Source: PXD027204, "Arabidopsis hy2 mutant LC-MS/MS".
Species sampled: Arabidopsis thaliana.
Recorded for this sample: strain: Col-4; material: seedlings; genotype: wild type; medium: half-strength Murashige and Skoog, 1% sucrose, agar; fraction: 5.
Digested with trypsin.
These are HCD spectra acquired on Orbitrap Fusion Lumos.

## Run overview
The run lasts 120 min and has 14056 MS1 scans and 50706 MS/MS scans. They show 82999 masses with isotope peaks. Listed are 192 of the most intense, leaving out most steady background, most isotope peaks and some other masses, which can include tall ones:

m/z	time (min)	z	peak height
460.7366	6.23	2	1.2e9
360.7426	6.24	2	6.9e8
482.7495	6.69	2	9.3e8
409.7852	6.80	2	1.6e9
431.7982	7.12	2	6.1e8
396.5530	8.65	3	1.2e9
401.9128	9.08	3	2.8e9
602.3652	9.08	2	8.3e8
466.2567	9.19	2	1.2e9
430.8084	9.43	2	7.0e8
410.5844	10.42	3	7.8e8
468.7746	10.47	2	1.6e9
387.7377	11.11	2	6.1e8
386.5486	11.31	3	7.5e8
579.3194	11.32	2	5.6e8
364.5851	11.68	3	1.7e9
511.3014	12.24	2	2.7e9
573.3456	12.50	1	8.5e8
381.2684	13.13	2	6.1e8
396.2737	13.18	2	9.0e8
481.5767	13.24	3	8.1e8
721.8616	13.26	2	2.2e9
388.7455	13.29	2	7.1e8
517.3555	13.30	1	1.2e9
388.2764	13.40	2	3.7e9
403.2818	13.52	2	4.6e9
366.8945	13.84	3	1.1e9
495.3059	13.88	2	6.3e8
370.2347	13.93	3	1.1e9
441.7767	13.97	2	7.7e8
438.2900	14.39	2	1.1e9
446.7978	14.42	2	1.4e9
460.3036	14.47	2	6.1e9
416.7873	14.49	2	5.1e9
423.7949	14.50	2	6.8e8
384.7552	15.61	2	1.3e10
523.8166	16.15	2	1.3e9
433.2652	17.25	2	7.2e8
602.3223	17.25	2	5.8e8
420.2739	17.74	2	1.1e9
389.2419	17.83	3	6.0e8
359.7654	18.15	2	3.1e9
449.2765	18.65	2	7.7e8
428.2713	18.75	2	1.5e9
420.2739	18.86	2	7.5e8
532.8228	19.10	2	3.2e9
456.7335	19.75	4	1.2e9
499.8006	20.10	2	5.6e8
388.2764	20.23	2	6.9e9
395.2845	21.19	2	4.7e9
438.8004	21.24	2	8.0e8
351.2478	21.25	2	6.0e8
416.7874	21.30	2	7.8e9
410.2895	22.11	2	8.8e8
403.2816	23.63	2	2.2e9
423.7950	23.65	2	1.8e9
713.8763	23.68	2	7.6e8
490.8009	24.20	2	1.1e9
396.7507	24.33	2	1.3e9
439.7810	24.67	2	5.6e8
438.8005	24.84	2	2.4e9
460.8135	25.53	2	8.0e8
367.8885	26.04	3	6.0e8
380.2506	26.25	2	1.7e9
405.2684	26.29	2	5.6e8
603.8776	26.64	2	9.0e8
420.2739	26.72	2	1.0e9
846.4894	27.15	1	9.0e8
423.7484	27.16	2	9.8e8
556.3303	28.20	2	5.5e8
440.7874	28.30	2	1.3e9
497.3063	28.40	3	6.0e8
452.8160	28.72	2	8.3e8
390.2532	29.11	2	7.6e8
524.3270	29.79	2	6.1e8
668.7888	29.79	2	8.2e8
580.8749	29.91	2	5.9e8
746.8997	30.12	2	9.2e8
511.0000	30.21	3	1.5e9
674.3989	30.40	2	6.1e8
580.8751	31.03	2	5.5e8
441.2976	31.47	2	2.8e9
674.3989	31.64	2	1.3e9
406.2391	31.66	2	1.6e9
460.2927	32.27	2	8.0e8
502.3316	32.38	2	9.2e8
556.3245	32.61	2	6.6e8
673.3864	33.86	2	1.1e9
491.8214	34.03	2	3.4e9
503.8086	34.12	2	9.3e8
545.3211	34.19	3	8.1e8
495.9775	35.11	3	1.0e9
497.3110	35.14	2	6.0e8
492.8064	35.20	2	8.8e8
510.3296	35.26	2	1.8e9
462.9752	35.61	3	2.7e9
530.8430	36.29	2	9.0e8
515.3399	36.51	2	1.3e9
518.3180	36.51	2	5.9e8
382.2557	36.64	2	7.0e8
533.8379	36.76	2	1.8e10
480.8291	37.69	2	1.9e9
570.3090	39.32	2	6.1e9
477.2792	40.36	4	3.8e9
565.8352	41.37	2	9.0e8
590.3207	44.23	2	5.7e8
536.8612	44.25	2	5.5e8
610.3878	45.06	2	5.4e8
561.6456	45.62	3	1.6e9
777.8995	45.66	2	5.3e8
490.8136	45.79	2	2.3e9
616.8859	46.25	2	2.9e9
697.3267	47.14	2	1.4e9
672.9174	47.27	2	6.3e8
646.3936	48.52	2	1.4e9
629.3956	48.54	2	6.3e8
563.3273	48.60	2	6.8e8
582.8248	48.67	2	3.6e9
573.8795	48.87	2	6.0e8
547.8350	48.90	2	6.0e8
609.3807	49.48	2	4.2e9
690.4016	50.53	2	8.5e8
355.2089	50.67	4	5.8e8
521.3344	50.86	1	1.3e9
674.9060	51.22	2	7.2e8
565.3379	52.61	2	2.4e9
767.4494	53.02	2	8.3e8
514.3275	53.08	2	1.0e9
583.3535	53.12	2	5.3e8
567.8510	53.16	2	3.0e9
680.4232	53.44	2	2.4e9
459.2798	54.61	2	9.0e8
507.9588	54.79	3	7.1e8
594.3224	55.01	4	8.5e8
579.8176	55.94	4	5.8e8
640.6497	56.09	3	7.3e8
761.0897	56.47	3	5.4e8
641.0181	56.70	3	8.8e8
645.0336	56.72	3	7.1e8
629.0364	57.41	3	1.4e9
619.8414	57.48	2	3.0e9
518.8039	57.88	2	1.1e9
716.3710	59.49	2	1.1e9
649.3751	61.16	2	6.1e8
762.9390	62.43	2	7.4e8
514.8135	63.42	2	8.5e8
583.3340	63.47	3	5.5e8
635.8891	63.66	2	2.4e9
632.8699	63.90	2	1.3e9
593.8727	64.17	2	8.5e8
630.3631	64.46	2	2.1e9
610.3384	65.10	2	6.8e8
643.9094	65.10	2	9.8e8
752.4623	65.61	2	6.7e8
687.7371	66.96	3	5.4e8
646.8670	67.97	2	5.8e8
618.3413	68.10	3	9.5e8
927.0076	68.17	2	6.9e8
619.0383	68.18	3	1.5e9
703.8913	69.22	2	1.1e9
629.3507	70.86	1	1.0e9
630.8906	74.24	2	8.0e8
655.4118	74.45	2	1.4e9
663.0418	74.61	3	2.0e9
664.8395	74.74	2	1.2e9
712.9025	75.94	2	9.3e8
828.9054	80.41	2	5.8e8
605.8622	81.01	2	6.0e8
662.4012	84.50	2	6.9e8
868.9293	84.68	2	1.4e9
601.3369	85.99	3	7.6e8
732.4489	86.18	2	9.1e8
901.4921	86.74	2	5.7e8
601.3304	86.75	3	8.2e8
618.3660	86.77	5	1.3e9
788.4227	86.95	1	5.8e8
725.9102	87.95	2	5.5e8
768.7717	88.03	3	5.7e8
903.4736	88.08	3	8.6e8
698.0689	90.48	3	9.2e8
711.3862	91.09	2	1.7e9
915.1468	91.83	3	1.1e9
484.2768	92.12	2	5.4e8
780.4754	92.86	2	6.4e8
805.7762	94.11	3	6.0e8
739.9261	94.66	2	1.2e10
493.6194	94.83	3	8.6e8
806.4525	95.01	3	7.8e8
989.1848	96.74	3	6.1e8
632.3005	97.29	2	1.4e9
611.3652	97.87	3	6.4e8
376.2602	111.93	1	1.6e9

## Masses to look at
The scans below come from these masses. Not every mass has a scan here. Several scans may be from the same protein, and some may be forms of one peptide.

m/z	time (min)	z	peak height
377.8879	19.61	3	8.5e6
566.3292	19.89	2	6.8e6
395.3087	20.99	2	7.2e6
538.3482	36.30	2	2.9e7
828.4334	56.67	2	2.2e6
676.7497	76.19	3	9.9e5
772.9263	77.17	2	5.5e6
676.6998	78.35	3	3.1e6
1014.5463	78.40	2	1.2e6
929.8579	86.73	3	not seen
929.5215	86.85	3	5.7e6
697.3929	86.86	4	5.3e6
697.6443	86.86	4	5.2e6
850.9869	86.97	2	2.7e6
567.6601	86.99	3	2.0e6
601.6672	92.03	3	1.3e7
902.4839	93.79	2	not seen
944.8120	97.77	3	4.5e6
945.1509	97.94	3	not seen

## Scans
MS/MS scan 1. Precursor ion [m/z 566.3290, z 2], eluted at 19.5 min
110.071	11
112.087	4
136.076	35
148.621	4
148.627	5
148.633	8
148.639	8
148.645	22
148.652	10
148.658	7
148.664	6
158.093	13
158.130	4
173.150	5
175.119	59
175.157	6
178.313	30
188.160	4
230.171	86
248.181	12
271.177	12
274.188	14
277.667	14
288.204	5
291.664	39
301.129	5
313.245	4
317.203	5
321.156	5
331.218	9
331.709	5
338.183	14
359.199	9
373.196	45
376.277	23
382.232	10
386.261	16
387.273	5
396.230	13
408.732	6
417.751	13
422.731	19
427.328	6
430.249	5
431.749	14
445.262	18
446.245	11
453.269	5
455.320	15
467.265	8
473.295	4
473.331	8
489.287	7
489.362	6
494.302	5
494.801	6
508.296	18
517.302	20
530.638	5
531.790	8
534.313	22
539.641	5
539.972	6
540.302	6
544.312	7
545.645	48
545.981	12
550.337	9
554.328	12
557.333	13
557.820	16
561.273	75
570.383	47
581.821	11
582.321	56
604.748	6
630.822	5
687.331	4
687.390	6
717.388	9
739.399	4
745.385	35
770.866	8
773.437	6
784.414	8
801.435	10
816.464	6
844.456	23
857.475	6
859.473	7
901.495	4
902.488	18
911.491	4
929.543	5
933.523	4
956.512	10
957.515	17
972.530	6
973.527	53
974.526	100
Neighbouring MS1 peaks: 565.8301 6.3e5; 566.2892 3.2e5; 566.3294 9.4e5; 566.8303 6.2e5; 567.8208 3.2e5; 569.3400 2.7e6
Top hit: [+229.1629]-TNHYVLR
Estimated confidence: 99%
Other contenders: -
Source protein: At4g22010 (SKS4, O65449)
Assignments: 230.171 tag ion, 175.119 y1, 582.321 b3, 373.196 b4^2, 136.076 imm. Y, 745.385 b4, 844.456 b5, 422.731 b5^2, 445.262 b2, 557.820 precursor-NH3^2, 158.093 y1-NH3, 554.328 a3, 271.177 y2-NH3, 110.071 imm. H, 801.435 y6, 717.388 a4, 331.218 b1, 550.337 y4, 784.414 y6-NH3, 816.464 a5, 687.390 y5, 387.273 y3, 288.204 y2, 112.087 imm. R-NH3

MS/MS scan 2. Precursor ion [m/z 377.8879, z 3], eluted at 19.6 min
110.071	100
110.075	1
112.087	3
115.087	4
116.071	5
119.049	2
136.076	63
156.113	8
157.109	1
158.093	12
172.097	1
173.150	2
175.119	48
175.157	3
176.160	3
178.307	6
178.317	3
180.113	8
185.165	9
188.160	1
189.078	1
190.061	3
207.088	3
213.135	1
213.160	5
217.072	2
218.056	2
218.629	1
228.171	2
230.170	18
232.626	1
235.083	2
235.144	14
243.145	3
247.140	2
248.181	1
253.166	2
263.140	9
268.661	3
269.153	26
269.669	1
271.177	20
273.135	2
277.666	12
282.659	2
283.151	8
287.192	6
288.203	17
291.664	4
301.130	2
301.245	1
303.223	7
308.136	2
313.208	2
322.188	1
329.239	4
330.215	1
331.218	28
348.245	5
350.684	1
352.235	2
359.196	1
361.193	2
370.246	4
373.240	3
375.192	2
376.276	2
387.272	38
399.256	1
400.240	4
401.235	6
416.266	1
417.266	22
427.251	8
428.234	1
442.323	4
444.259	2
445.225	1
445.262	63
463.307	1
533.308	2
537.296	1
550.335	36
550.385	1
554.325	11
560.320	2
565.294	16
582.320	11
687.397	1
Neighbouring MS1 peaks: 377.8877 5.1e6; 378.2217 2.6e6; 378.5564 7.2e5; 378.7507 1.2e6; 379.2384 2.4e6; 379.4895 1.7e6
The same neutral mass as scan 1, in a different charge state and at about the same time. Recurring here: that scan's b1, b2, b3, y1, y2, y3, y4 and y5.
Top hit: [+229.1629]-TNHYVLR
Estimated confidence: 99%
Other contenders: -
Source protein: At4g22010 (SKS4, O65449)
Assignments: 110.071 imm. H, 445.262 b2, 136.076 imm. Y, 175.119 y1, 387.272 y3, 550.335 y4, 331.218 b1, 417.266 a2, 271.177 y2-NH3, 230.170 tag ion, 288.203 y2, 565.294 b3-NH3, 235.144 internal-YV-CO, 158.093 y1-NH3, 554.325 a3, 582.320 b3, 185.165 internal-VL-CO, 263.140 internal-YV, 427.251 b2-H2O, 283.151 b3-NH3^2, 303.223 a1, 213.160 internal-VL, 291.664 b3^2, 370.246 y3-NH3, 112.087 imm. R-NH3, 282.659 b3-H2O^2, 301.130 internal-HY, 273.135 internal-HY-CO, 533.308 y4-NH3, 428.234 b2-NH3, 687.397 y5, 157.109 y1-H2O

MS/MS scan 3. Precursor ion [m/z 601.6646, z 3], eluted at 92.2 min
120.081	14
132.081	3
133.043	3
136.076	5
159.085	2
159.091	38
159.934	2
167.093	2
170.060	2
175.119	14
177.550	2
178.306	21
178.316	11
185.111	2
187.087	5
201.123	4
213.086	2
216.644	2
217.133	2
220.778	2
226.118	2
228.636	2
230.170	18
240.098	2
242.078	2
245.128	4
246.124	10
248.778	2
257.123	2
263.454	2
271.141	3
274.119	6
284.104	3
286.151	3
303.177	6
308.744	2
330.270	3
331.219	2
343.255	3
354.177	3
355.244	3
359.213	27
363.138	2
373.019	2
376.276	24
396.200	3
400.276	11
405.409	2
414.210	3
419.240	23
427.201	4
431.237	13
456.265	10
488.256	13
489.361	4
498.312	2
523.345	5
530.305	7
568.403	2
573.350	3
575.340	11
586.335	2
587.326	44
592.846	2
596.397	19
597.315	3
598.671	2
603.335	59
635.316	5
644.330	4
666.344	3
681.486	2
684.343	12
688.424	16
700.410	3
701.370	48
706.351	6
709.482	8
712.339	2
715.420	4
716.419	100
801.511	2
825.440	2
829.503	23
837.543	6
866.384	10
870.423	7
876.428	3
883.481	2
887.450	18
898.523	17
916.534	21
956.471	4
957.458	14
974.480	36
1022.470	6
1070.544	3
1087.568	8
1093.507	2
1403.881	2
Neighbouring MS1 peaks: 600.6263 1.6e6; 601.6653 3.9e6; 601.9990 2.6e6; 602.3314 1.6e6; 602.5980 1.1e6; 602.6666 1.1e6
Top hit: [+229.1629]-EPFLISWNGVQQR
Estimated confidence: 99%
Other contenders: -
Source protein: At4g22010 (SKS4, O65449)
Assignments: 716.419 b4, 603.335 b3, 701.370 y6, 587.326 y5, 159.091 imm. W, 974.480 y8, 359.213 b1, 829.503 b5, 916.534 b6, 230.170 tag ion, 887.450 y7, 898.523 b6-H2O, 688.424 a4, 175.119 y1, 957.458 y8-NH3, 120.081 imm. F, 431.237 y3, 684.343 y6-NH3, 575.340 a3, 246.124 internal-SW-CO, 456.265 b2, 1087.568 y9, 530.305 y4, 870.423 y7-NH3, 274.119 internal-SW, 303.177 y2, 245.128 internal-PF, 201.123 internal-IS, 956.471 y8-H2O, 414.210 y3-NH3, 286.151 y2-NH3, 271.141 internal-NGV, 1070.544 y9-NH3, 801.511 a5, 331.219 a1, 257.123 internal-QQ, 217.133 internal-PF-CO
Another precursor seems to contribute: [+229.1629]-AVPVLAGVC[+57.0215]ATDPFR (3+), giving 400.276 b2, 419.240 y3, 596.397 b4, 635.316 y5, 706.351 y6, 709.482 b5, 837.543 b7, 866.384 y7, 1022.470 y9, 1093.507 y10

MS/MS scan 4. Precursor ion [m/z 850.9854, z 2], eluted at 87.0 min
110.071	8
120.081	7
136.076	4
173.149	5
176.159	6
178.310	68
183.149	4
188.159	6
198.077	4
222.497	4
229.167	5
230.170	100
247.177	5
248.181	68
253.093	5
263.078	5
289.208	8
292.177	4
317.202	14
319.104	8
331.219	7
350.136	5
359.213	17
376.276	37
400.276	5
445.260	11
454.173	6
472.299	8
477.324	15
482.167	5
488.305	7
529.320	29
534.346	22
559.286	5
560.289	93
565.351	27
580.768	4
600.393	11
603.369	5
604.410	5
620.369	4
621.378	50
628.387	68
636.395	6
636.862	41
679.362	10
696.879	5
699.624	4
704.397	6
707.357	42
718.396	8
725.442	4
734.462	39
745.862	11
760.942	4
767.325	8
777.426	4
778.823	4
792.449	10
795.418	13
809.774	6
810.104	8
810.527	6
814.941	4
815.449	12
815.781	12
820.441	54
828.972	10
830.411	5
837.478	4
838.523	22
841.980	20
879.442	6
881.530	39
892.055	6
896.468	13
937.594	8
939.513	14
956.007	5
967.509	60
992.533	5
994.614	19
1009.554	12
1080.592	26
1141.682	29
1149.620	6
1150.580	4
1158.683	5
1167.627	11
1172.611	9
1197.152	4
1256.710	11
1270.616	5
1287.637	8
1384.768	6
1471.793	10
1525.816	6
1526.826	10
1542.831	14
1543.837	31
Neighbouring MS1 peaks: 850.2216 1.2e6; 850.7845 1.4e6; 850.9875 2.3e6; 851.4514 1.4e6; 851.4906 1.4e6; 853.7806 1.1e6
Top hit: [+229.1629]-SQDFLFISGTK[+229.1629]
Estimated confidence: 99%
Other contenders: -
Source protein: ATP sulfurylase 4, chloroplastic (APS4, Q9S7D8)
Assignments: 230.170 tag ion, 560.289 b3, 967.509 b6, 820.441 b5, 621.378 y4, 707.357 b4, 881.530 y6, 734.462 y5, 376.276 y1, 1141.682 y8, 1080.592 b7, 534.346 y3, 841.980 precursor-H2O^2, 994.614 y7, 477.324 y2, 939.513 a6, 317.202 b1, 1167.627 b8, 445.260 b2, 1256.710 y9, 792.449 a5, 679.362 a4, 289.208 a1, 120.081 imm. F, 1384.768 y10, 1149.620 b8-H2O, 603.369 y4-H2O

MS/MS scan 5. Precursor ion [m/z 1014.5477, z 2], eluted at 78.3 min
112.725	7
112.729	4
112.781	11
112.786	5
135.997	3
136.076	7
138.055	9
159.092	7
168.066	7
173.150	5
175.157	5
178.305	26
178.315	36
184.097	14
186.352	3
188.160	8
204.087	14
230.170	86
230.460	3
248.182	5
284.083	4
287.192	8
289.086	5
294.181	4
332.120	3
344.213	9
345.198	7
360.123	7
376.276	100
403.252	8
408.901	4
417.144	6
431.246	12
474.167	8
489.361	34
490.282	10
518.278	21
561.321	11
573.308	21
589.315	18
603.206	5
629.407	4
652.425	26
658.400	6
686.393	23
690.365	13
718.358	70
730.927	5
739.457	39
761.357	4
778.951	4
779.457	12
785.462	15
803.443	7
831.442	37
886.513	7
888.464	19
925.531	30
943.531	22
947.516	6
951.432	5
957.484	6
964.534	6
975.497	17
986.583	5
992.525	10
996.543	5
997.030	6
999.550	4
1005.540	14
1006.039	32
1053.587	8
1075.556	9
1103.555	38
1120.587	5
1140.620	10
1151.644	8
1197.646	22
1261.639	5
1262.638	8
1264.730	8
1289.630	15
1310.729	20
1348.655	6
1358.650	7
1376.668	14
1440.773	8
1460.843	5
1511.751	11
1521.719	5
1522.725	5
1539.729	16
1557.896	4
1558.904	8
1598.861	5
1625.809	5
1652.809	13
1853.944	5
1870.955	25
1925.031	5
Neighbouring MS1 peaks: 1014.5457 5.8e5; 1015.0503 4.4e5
Top hit: [+229.1629]-GGSSAELGSQWSYIK[+229.1629]
Estimated confidence: 99%
Other contenders: -
Source protein: Beta-galactosidase 8 (BGAL8, Q9SCV4)
Assignments: 376.276 y1, 230.170 tag ion, 718.358 b6, 739.457 y4, 1103.555 b10, 831.442 b7, 489.361 y2, 1006.039 precursor-NH3^2, 925.531 y5, 652.425 y3, 1197.646 y8, 518.278 b4, 1310.729 y9, 888.464 b8, 589.315 b5, 975.497 b9, 1539.729 b13, 1289.630 b11, 1376.668 b12, 1005.540 precursor-H2O^2, 1652.809 b14, 690.365 a6, 431.246 b3, 561.321 a5, 490.282 a4, 1140.620 y7, 344.213 b2, 1075.556 a10, 287.192 b1, 1053.587 y6, 403.252 a3, 159.092 imm. W, 1358.650 b12-H2O, 136.076 imm. Y, 803.443 a7, 957.484 b9-H2O, 1522.725 b13-H2O M+1, 1261.639 a11, 1521.719 b13-H2O

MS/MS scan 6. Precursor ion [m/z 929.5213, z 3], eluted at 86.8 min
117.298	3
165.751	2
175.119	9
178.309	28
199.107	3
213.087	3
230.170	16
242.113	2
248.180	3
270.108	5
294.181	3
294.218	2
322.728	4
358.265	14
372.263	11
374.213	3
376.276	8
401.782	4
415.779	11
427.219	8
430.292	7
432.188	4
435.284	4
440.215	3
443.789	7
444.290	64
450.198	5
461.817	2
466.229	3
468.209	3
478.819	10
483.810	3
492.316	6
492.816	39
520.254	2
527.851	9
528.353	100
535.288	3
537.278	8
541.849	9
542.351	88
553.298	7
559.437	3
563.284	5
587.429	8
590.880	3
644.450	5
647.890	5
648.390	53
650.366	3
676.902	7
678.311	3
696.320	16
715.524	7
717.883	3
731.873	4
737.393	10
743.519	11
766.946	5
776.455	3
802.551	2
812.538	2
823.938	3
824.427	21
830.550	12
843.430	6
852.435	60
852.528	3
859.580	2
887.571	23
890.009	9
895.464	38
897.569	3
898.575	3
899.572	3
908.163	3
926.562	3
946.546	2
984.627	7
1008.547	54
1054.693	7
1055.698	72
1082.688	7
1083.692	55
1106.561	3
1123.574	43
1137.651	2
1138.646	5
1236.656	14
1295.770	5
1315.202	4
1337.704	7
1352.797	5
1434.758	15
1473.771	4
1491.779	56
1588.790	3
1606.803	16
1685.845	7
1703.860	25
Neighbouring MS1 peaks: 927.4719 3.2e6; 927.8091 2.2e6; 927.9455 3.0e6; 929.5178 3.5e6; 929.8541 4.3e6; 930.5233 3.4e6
Top hit: [+229.1629]-K[+229.1629]GVSGPVPN[+0.9840]GPTLDIASSLYQAR
Estimated confidence: 99%
Other contenders: -
Source protein: At4g22010 (SKS4, O65449)
Assignments: 542.351 b7^2, 1055.698 a7, 444.290 b5^2, 852.435 y16^2, 1491.779 y14, 1083.692 b7, 1008.547 y9, 648.390 b9^2, 1123.574 y10, 492.816 b6^2, 895.464 y8, 1703.860 y16, 887.571 b5, 824.427 y7, 1606.803 y15, 230.170 tag ion, 1434.758 y13, 1236.656 y11, 830.550 b4, 743.519 b3, 415.779 b4^2, 372.263 b3^2, 737.393 y6, 175.119 y1, 890.009 b14^2, 537.278 y4, 587.429 b1, 427.219 internal-PTLD, 984.627 b6, 676.902 b10^2, 715.524 a3, 1685.845 y16-H2O, 1337.704 y12, 843.430 y16-H2O^2, 644.450 b2, 270.108 internal-PN[+0.9840]G, 563.284 internal-PVPN[+0.9840]GP, 1352.797 b10, 766.946 b12-H2O^2, 1295.770 b9, 435.284 b5-H2O^2, 322.728 b2^2, 1473.771 y14-H2O, 483.810 b6-H2O^2, 717.883 y13^2, 199.107 internal-PT, 374.213 y3, 1588.790 y15-H2O, 213.087 internal-PN[+0.9840], 468.209 internal-PN[+0.9840]GPT, 590.880 b8^2, 650.366 y5, 466.229 internal-PVPN[+0.9840]G, 294.181 internal-PVP, 559.437 a1, 520.254 y4-NH3, 294.218 b1^2, 802.551 a4, 242.113 internal-SGP, 859.580 a5, 946.546 b15^2, 812.538 b4-H2O

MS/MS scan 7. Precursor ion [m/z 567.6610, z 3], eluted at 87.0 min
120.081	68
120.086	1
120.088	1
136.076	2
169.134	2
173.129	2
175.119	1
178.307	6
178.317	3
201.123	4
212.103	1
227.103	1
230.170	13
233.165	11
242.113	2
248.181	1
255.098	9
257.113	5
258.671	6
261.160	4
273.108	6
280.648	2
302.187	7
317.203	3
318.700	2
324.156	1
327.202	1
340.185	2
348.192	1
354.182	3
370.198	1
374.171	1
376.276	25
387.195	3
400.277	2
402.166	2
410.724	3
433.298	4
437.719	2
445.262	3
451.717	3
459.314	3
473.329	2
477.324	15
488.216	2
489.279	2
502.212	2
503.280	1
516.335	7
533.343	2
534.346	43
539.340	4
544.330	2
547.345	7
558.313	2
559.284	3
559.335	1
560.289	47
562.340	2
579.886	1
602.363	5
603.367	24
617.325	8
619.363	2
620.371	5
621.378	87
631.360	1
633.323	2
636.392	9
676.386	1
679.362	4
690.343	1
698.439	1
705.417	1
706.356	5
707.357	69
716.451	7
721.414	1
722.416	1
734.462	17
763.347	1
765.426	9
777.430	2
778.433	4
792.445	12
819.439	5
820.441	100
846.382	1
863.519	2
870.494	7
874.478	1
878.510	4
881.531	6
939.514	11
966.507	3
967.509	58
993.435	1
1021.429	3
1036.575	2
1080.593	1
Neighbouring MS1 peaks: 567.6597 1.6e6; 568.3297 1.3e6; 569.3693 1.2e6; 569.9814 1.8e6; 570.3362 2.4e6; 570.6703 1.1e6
Same neutral mass as scan 4, at another charge and at about the same time. The peaks in common include that scan's b6, b7, y1, y2, y3, y4, y5 and y6.
Top hit: [+229.1629]-SQDFLFISGTK[+229.1629]
Estimated confidence: 99%
Other contenders: -
Source protein: ATP sulfurylase 4, chloroplastic (APS4, Q9S7D8)
Assignments: 820.441 b5, 621.378 y4, 707.357 b4, 120.081 imm. F, 967.509 b6, 560.289 b3, 534.346 y3, 376.276 y1, 603.367 y4-H2O, 734.462 y5, 477.324 y2, 230.170 tag ion, 792.445 a5, 233.165 internal-FL-CO, 939.514 a6, 716.451 y5-H2O, 516.335 y3-H2O, 302.187 y4-H2O^2, 881.531 y6, 258.671 y3-H2O^2, 679.362 a4, 201.123 internal-IS, 261.160 internal-FL, 445.262 b2, 459.314 y2-H2O, 317.203 b1, 863.519 y6-H2O, 173.129 internal-IS-CO, 562.340 y8-H2O^2, 1080.593 b7, 348.192 internal-FIS

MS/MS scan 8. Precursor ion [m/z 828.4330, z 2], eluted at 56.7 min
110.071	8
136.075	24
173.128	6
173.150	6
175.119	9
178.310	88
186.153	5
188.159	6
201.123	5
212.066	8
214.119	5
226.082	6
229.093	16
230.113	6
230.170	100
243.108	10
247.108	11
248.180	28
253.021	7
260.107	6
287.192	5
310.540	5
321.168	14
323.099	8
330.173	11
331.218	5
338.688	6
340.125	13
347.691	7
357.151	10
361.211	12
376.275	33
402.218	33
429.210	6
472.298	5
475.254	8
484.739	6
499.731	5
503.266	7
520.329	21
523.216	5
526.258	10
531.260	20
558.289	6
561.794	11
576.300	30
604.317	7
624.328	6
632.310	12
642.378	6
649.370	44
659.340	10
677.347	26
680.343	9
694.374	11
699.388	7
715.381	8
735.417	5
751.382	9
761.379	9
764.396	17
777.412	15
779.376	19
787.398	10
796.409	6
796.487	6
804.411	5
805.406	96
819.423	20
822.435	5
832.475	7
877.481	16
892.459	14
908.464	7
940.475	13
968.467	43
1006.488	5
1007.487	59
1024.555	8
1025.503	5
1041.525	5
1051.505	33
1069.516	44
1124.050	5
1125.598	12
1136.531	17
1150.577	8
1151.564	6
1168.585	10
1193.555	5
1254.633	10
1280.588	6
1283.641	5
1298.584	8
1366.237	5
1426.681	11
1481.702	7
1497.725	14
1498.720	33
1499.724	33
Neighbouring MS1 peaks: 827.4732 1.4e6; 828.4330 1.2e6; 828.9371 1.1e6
Top hit: [+229.1629]-GDETFLDEGSK[+229.1629]
Estimated confidence: 99%
Other contenders: -
Source protein: Beta-galactosidase 8 (BGAL8, Q9SCV4)
Assignments: 230.170 tag ion, 1007.487 b7, 649.370 y4, 376.275 y1, 402.218 b2, 520.329 y3, 531.260 b3, 819.423 precursor-H2O^2, 779.376 b5, 1136.531 b8, 764.396 y5, 877.481 y6, 892.459 b6, 1125.598 y8, 632.310 b4, 1254.633 y9, 751.382 a5, 1024.555 y7, 604.317 a4, 503.266 a3, 1280.588 b10, 1193.555 b9, 287.192 b1

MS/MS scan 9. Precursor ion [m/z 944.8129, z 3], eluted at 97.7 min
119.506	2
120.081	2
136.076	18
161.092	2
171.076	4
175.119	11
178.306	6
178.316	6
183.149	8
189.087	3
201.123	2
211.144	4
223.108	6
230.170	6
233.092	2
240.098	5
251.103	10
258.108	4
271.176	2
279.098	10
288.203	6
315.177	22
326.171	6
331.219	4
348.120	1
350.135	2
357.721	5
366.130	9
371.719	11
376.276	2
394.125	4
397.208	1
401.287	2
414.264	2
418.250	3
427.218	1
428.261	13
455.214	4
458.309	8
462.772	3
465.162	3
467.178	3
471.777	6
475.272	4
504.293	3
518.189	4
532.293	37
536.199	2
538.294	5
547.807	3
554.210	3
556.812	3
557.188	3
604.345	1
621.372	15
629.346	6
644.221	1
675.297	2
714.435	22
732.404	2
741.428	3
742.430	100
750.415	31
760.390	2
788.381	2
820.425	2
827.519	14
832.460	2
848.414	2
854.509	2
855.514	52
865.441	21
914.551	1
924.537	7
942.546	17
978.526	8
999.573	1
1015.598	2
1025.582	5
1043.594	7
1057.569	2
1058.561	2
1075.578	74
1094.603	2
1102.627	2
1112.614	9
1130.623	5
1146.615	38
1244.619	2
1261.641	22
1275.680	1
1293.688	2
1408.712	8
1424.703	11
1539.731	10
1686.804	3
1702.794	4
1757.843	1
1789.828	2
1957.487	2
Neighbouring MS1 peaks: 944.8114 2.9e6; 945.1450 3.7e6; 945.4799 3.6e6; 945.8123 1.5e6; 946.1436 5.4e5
Top hit: [+229.1629]-TSGGPLISTSYDYDAPIDEYGLLR
Estimated confidence: 99%
Other contenders: -
Source protein: Beta-galactosidase 8 (BGAL8, Q9SCV4)
Assignments: 742.430 b6, 1075.578 y9, 855.514 b7, 1146.615 y10, 532.293 b4, 750.415 y6, 714.435 a6, 1261.641 y11, 865.441 y7, 136.076 imm. Y, 942.546 b8, 621.372 y5, 827.519 a7, 1424.703 y12, 175.119 y1, 1539.731 y13, 279.098 internal-YD, 251.103 internal-SY, 366.130 internal-SYD, 1112.614 b10-H2O, 183.149 internal-PL-CO, 1408.712 b12, 458.309 y4, 978.526 y8, 924.537 b8-H2O, 1043.594 b9, 288.203 y2, 326.171 internal-PID, 223.108 internal-SY-CO, 629.346 b5, 230.170 tag ion, 1130.623 b10, 538.294 y9^2, 1025.582 b9-H2O, 171.076 internal-ST-H2O, 1702.794 y14, 455.214 internal-PIDE, 394.125 internal-DYD, 331.219 b1, 475.272 b3, 211.144 internal-PL, 418.250 b2, 1686.804 b14, 189.087 internal-ST, 465.162 internal-DYDA, 557.188 internal-YDYD, 467.178 internal-TSYD, 350.135 internal-YDA, 732.404 y6-H2O, 1102.627 a10, 1058.561 y9-NH3, 1057.569 y9-H2O, 1015.598 a9, 271.176 y2-NH3, 1789.828 y15, 201.123 internal-IS, 848.414 y7-NH3, 1244.619 y11-NH3, 233.092 internal-SY-H2O, 161.092 internal-ST-CO, 1293.688 b11, 401.287 y3, 675.297 internal-PIDEYG, 914.551 a8, 1757.843 b15, 397.208 internal-DAPI, 348.120 internal-SYD-H2O, 1275.680 b11-H2O, 604.345 y5-NH3

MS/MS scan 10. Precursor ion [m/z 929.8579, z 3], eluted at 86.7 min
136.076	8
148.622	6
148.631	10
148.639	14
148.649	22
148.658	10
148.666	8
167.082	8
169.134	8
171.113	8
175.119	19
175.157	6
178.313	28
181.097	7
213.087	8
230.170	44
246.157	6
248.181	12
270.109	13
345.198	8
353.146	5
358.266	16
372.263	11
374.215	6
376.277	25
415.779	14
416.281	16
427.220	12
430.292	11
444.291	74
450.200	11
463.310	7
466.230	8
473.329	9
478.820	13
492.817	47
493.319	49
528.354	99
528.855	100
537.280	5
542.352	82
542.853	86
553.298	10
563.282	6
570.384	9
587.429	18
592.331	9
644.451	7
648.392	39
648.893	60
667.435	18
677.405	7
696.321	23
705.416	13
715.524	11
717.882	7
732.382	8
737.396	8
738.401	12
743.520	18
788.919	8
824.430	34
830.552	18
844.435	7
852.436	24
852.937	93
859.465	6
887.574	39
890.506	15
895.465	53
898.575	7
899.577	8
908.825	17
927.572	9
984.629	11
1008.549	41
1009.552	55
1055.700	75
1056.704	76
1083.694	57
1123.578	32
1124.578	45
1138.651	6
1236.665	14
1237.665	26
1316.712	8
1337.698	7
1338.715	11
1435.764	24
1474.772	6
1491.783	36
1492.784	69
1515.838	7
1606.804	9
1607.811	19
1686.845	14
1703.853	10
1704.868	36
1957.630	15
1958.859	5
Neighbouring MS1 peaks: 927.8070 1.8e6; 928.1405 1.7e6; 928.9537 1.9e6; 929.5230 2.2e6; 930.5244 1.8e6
Top hit: [+229.1629]-K[+229.1629]GVSGPVPN[+0.9840]GPTLDIASSLYQAR at M+1
Estimated confidence: 90%
Other contenders: -
Source protein: At4g22010 (SKS4, O65449)
Assignments: 852.937 y16^2 M+1, 542.853 b7^2 M+1, 542.352 b7^2, 1056.704 a7 M+1, 1055.700 a7, 444.291 b5^2, 1492.784 y14 M+1, 648.893 b9^2 M+1, 1083.694 b7, 1009.552 y9 M+1, 895.465 y8, 493.319 b6^2 M+1, 492.817 b6^2, 1124.578 y10 M+1, 230.170 tag ion, 1008.549 y9, 648.392 b9^2, 887.574 b5, 1704.868 y16 M+1, 1491.783 y14, 824.430 y7, 1123.578 y10, 1237.665 y11 M+1, 852.436 y16^2, 1607.811 y15 M+1, 175.119 y1, 743.520 b3, 830.552 b4, 587.429 b1, 416.281 b4^2 M+1, 1236.665 y11, 415.779 b4^2, 1686.845 y16-NH3, 270.109 internal-PN[+0.9840]G, 738.401 y6 M+1, 427.220 internal-PTLD, 372.263 b3^2, 984.629 b6, 715.524 a3, 1703.853 y16, 1606.804 y15, 466.230 internal-PVPN[+0.9840]G, 136.076 imm. Y, 737.396 y6, 644.451 b2, 1337.698 y12, 717.882 y13^2, 246.157 y2, 374.215 y3, 563.282 internal-PVPN[+0.9840]GP, 537.280 y4

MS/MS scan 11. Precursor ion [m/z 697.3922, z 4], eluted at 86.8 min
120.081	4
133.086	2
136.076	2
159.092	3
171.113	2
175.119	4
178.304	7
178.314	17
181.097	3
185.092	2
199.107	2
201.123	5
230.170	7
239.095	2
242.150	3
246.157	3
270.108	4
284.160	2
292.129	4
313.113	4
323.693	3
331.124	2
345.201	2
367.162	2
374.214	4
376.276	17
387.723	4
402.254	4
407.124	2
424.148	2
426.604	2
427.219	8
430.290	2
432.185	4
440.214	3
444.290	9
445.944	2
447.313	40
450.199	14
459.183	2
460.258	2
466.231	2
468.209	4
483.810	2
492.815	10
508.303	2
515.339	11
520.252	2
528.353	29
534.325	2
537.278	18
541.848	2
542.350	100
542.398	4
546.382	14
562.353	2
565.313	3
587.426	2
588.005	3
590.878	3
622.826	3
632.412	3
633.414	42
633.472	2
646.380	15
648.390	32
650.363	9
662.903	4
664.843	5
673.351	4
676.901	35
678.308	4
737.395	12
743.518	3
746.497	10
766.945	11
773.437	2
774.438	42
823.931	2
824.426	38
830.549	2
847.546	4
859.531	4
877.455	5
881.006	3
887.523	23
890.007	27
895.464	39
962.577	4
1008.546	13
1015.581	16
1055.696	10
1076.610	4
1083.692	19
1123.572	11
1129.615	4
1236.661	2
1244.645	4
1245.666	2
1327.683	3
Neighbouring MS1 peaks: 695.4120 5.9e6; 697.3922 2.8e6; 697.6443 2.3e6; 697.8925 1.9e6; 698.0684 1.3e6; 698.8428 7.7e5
The same neutral mass as scan 6, in a different charge state and at about the same time. Shared peaks include scan 6's y4, y5, y6, y7, y8, y9, y10 and y11.
Top hit: [+229.1629]-K[+229.1629]GVSGPVPN[+0.9840]GPTLDIASSLYQAR
Estimated confidence: 90%
Other contenders: -
Source protein: At4g22010 (SKS4, O65449)
Assignments: 542.350 b7^2, 895.464 y8, 824.426 y7, 676.901 b10^2, 648.390 b9^2, 890.007 b14^2, 1083.692 b7, 537.278 y4, 1008.546 y9, 737.395 y6, 1123.572 y10, 766.945 b12-H2O^2, 1055.696 a7, 492.815 b6^2, 444.290 b5^2, 650.363 y5, 427.219 internal-PTLD, 230.170 tag ion, 201.123 internal-SL, 877.455 y8-H2O, 175.119 y1, 468.209 internal-PN[+0.9840]GPT, 292.129 internal-YQ, 270.108 internal-PN[+0.9840]G, 374.214 y3, 246.157 y2, 590.878 b8^2, 181.097 internal-PT-H2O, 743.518 b3, 881.006 b14-H2O^2, 1236.661 y11, 171.113 internal-PT-CO, 136.076 imm. Y, 587.426 b1, 199.107 internal-PT, 520.252 y4-NH3, 830.549 b4, 466.231 internal-PVPN[+0.9840]G, 367.162 internal-PN[+0.9840]GP, 483.810 b6-H2O^2

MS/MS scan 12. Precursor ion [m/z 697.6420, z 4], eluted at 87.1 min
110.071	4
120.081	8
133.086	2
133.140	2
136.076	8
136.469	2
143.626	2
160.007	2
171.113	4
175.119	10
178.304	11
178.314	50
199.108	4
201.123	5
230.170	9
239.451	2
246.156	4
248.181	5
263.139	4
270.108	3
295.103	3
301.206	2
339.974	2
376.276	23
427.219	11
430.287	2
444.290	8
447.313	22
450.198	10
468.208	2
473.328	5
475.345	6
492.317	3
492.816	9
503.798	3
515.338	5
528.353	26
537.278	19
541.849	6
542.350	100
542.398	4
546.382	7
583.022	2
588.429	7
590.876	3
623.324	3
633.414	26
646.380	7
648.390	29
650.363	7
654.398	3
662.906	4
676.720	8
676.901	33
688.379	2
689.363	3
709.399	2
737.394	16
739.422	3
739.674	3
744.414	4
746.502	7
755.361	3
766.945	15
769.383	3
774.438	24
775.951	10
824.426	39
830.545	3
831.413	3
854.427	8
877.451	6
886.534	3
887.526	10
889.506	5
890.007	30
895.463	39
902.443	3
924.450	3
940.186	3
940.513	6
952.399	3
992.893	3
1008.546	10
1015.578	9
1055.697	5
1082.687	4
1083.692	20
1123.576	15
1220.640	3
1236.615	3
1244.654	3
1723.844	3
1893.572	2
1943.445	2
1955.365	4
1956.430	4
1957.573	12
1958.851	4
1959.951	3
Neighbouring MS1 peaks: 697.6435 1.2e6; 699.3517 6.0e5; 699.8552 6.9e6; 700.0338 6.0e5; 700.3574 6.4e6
Top hit: [+229.1629]-K[+229.1629]GVSGPVPN[+0.9840]GPTLDIASSLYQAR at M+1
Estimated confidence: 90%
Other contenders: -
Source protein: At4g22010 (SKS4, O65449)
Assignments: 542.350 b7^2, 824.426 y7, 895.463 y8, 676.901 b10^2, 890.007 b14^2, 648.390 b9^2, 1083.692 b7, 537.278 y4, 737.394 y6, 1123.576 y10, 766.945 b12-H2O^2, 427.219 internal-PTLD, 175.119 y1, 1008.546 y9, 775.951 b12^2, 492.816 b6^2, 230.170 tag ion, 444.290 b5^2, 136.076 imm. Y, 650.363 y5, 877.451 y8-H2O, 201.123 internal-SL, 1055.697 a7, 199.108 internal-PT, 246.156 y2, 171.113 internal-PT-CO, 270.108 internal-PN[+0.9840]G, 830.545 b4, 590.876 b8^2, 468.208 internal-PN[+0.9840]GPT

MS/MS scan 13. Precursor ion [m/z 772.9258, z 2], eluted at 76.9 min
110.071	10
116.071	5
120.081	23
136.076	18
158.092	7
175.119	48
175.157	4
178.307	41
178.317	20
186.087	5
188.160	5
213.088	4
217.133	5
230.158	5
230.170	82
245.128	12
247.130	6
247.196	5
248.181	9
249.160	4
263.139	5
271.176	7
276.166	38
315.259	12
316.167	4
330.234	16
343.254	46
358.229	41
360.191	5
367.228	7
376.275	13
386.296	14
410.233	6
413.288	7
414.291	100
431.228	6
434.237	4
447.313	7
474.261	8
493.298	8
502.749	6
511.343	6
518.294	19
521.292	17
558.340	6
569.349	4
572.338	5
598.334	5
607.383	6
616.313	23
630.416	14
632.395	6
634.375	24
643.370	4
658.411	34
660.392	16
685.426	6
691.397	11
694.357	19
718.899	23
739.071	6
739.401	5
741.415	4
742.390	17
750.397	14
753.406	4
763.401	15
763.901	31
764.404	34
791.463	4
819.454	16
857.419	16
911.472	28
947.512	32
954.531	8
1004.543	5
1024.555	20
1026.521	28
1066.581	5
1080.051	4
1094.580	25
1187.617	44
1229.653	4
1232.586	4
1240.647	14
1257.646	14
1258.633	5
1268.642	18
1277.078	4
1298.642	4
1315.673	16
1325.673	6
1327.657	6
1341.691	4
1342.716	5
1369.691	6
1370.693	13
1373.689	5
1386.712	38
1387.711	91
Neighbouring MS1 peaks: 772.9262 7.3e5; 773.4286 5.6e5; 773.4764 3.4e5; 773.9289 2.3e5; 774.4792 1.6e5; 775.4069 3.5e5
Top hit: [+229.1629]-QYLGQQFYLR
Estimated confidence: 99%
Other contenders: -
Source protein: At4g22010 (SKS4, O65449)
Assignments: 230.170 tag ion, 175.119 y1, 1187.617 y9, 358.229 b1, 764.404 precursor-NH3^2, 947.512 b6, 911.472 y7, 1094.580 b7, 634.375 b3, 120.081 imm. F, 1024.555 y8, 136.076 imm. Y, 521.292 b2, 819.454 b5, 330.234 a1, 1257.646 b8, 691.397 b4, 493.298 a2, 158.092 y1-NH3, 271.176 y2-NH3, 598.334 y4, 1066.581 a7, 1229.653 a8, 434.237 y3-NH3, 791.463 a5

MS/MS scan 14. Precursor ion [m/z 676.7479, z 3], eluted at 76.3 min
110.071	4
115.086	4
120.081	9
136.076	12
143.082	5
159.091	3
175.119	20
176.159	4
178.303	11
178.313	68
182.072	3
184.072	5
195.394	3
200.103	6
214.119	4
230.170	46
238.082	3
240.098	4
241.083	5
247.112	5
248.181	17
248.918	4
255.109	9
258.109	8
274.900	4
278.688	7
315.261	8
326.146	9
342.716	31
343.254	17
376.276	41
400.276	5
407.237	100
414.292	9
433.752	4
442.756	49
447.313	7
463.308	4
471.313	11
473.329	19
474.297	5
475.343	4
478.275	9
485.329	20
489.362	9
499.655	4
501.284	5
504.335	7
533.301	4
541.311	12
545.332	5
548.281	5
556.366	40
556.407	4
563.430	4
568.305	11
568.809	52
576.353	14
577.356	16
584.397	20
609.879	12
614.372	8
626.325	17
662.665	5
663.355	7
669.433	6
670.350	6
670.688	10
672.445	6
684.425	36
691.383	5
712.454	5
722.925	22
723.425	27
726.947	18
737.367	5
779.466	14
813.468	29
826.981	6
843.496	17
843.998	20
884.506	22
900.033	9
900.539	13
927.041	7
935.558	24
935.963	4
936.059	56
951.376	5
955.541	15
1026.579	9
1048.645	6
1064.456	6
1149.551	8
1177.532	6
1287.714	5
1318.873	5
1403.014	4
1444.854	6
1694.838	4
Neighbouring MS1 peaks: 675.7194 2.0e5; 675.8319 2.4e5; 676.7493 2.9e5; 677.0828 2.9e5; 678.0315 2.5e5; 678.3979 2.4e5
Top hit: [+229.1629]-LGALPEGLK[+229.1629]DAEK[+229.1629]
Estimated confidence: 99%
Other contenders: -
Source protein: Hsp70-Hsp90 organizing protein 3 (HOP3, Q9STH1)
Assignments: 230.170 tag ion, 376.276 y1, 723.425 y9^2 M+1, 722.925 y9^2, 584.397 b4, 843.998 y12^2 M+1, 726.947 b10^2, 843.496 y12^2, 343.254 b1, 779.466 y10^2, 576.353 y3, 609.879 y7^2, 471.313 b3, 315.261 a1, 1444.854 y9, 1048.645 y5, 669.433 b9^2, 826.981 b12^2, 400.276 b2, 691.383 y4

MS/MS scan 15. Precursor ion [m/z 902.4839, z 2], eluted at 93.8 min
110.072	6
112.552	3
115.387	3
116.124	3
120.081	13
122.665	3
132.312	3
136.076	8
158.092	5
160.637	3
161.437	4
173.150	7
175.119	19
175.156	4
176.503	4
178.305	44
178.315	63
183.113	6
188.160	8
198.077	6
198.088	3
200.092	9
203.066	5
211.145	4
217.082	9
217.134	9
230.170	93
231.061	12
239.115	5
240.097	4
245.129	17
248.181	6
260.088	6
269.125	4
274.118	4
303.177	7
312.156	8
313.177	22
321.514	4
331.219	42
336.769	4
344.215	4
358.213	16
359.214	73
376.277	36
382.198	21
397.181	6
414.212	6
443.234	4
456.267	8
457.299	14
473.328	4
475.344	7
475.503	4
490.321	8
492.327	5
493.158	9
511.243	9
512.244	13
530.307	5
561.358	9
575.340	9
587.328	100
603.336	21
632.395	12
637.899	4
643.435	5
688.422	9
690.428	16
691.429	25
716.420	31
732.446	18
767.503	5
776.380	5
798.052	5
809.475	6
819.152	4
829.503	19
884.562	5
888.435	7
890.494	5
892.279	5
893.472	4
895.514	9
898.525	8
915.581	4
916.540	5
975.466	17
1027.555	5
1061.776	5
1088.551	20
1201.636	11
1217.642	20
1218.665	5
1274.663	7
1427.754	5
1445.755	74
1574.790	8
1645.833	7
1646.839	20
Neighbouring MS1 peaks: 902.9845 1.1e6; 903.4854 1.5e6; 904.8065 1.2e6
Relative to scan 3, the neutral mass is about 0.98 Da heavier. Shared peaks include scan 3's b3, b4, b5, b6, y1, y2, y4 and y5. Shifted by that mass: that scan's y7 to 888.435, y8 to 975.466, y9 to 1088.551.
Top hit: [+229.1629]-EPFLISWN[+0.9840]GVQQR
Estimated confidence: 99%
Other contenders: -
Source protein: At4g22010 (SKS4, O65449)
Assignments: 587.328 y5, 230.170 tag ion, 1445.755 y12, 359.214 b1, 331.219 a1, 716.420 b4, 603.336 b3, 1088.551 y9, 1217.642 b8, 829.503 b5, 175.119 y1, 975.466 y8, 245.129 internal-PF, 358.213 internal-PFL, 120.081 imm. F, 1201.636 y10, 217.134 internal-PF-CO, 575.340 a3, 688.422 a4, 898.525 b6-H2O, 456.267 b2, 888.435 y7, 1274.663 b9, 303.177 y2, 414.212 y3-NH3, 1427.754 y12-H2O, 158.092 y1-NH3, 530.307 y4, 916.540 b6, 274.118 internal-SW, 893.472 precursor-H2O^2

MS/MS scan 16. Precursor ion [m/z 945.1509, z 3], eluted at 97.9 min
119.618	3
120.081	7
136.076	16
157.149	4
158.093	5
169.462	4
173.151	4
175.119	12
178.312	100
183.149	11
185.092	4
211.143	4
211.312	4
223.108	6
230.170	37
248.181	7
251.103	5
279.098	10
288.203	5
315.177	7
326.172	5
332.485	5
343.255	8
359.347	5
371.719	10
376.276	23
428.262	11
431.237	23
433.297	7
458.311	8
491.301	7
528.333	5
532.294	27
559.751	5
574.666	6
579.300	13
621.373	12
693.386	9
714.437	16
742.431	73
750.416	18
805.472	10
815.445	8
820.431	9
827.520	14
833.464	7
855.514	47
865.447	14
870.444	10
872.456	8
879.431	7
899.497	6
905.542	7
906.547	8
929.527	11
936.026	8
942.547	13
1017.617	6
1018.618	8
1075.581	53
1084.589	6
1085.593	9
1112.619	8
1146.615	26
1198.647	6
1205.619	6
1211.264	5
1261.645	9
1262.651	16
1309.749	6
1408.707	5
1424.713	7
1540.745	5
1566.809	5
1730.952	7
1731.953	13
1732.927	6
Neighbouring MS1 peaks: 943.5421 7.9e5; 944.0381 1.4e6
Top hit: [+229.1629]-TSGGPLISTSYDYDAPIDEYGLLR at M+1
Estimated confidence: 90%
Other contenders: -
Source protein: Beta-galactosidase 8 (BGAL8, Q9SCV4)
Assignments: 742.431 b6, 1075.581 y9, 855.514 b7, 230.170 tag ion, 532.294 b4, 1146.615 y10, 750.416 y6, 136.076 imm. Y, 1262.651 y11 M+1, 714.437 a6, 865.447 y7, 827.520 a7, 942.547 b8, 175.119 y1, 621.373 y5, 1261.645 y11, 1112.619 b10-H2O, 458.311 y4, 1424.713 y12, 1408.707 b12, 326.172 internal-PID, 288.203 y2, 158.093 y1-NH3

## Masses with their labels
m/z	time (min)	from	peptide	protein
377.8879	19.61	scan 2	[+229.1629]-TNHYVLR	SKS4
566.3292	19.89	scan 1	[+229.1629]-TNHYVLR	SKS4
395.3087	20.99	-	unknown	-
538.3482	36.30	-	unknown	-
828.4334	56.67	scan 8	[+229.1629]-GDETFLDEGSK[+229.1629]	BGAL8
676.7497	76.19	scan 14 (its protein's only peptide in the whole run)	[+229.1629]-LGALPEGLK[+229.1629]DAEK[+229.1629]	HOP3 (rests on one peptide)
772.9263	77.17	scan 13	[+229.1629]-QYLGQQFYLR	SKS4
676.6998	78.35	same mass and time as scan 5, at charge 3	[+229.1629]-GGSSAELGSQWSYIK[+229.1629]	BGAL8
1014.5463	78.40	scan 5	[+229.1629]-GGSSAELGSQWSYIK[+229.1629]	BGAL8
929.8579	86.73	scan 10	[+229.1629]-K[+229.1629]GVSGPVPN[+0.9840]GPTLDIASSLYQAR at M+1	SKS4
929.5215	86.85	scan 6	[+229.1629]-K[+229.1629]GVSGPVPN[+0.9840]GPTLDIASSLYQAR	SKS4
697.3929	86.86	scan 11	[+229.1629]-K[+229.1629]GVSGPVPN[+0.9840]GPTLDIASSLYQAR	SKS4
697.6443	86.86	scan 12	[+229.1629]-K[+229.1629]GVSGPVPN[+0.9840]GPTLDIASSLYQAR at M+1	SKS4
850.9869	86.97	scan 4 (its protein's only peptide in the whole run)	[+229.1629]-SQDFLFISGTK[+229.1629]	APS4 (rests on one peptide)
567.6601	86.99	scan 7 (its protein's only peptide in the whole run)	[+229.1629]-SQDFLFISGTK[+229.1629]	APS4 (rests on one peptide)
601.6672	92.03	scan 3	[+229.1629]-EPFLISWNGVQQR	SKS4
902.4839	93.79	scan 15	[+229.1629]-EPFLISWN[+0.9840]GVQQR	SKS4
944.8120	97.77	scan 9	[+229.1629]-TSGGPLISTSYDYDAPIDEYGLLR	BGAL8
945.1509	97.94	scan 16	[+229.1629]-TSGGPLISTSYDYDAPIDEYGLLR at M+1	BGAL8

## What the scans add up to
- Scans 1, 2, 3, 6, 10, 11, 12, 13 and 15: 4 peptides of At4g22010 (SKS4, O65449). These scans cover residues 76-88, 169-175, 297-319 and 500-509 of its 541 residues.
- Scans 5, 8, 9 and 16: 3 peptides of Beta-galactosidase 8 (BGAL8, Q9SCV4). These scans cover residues 307-330, 440-454 and 494-504 of its 852 residues.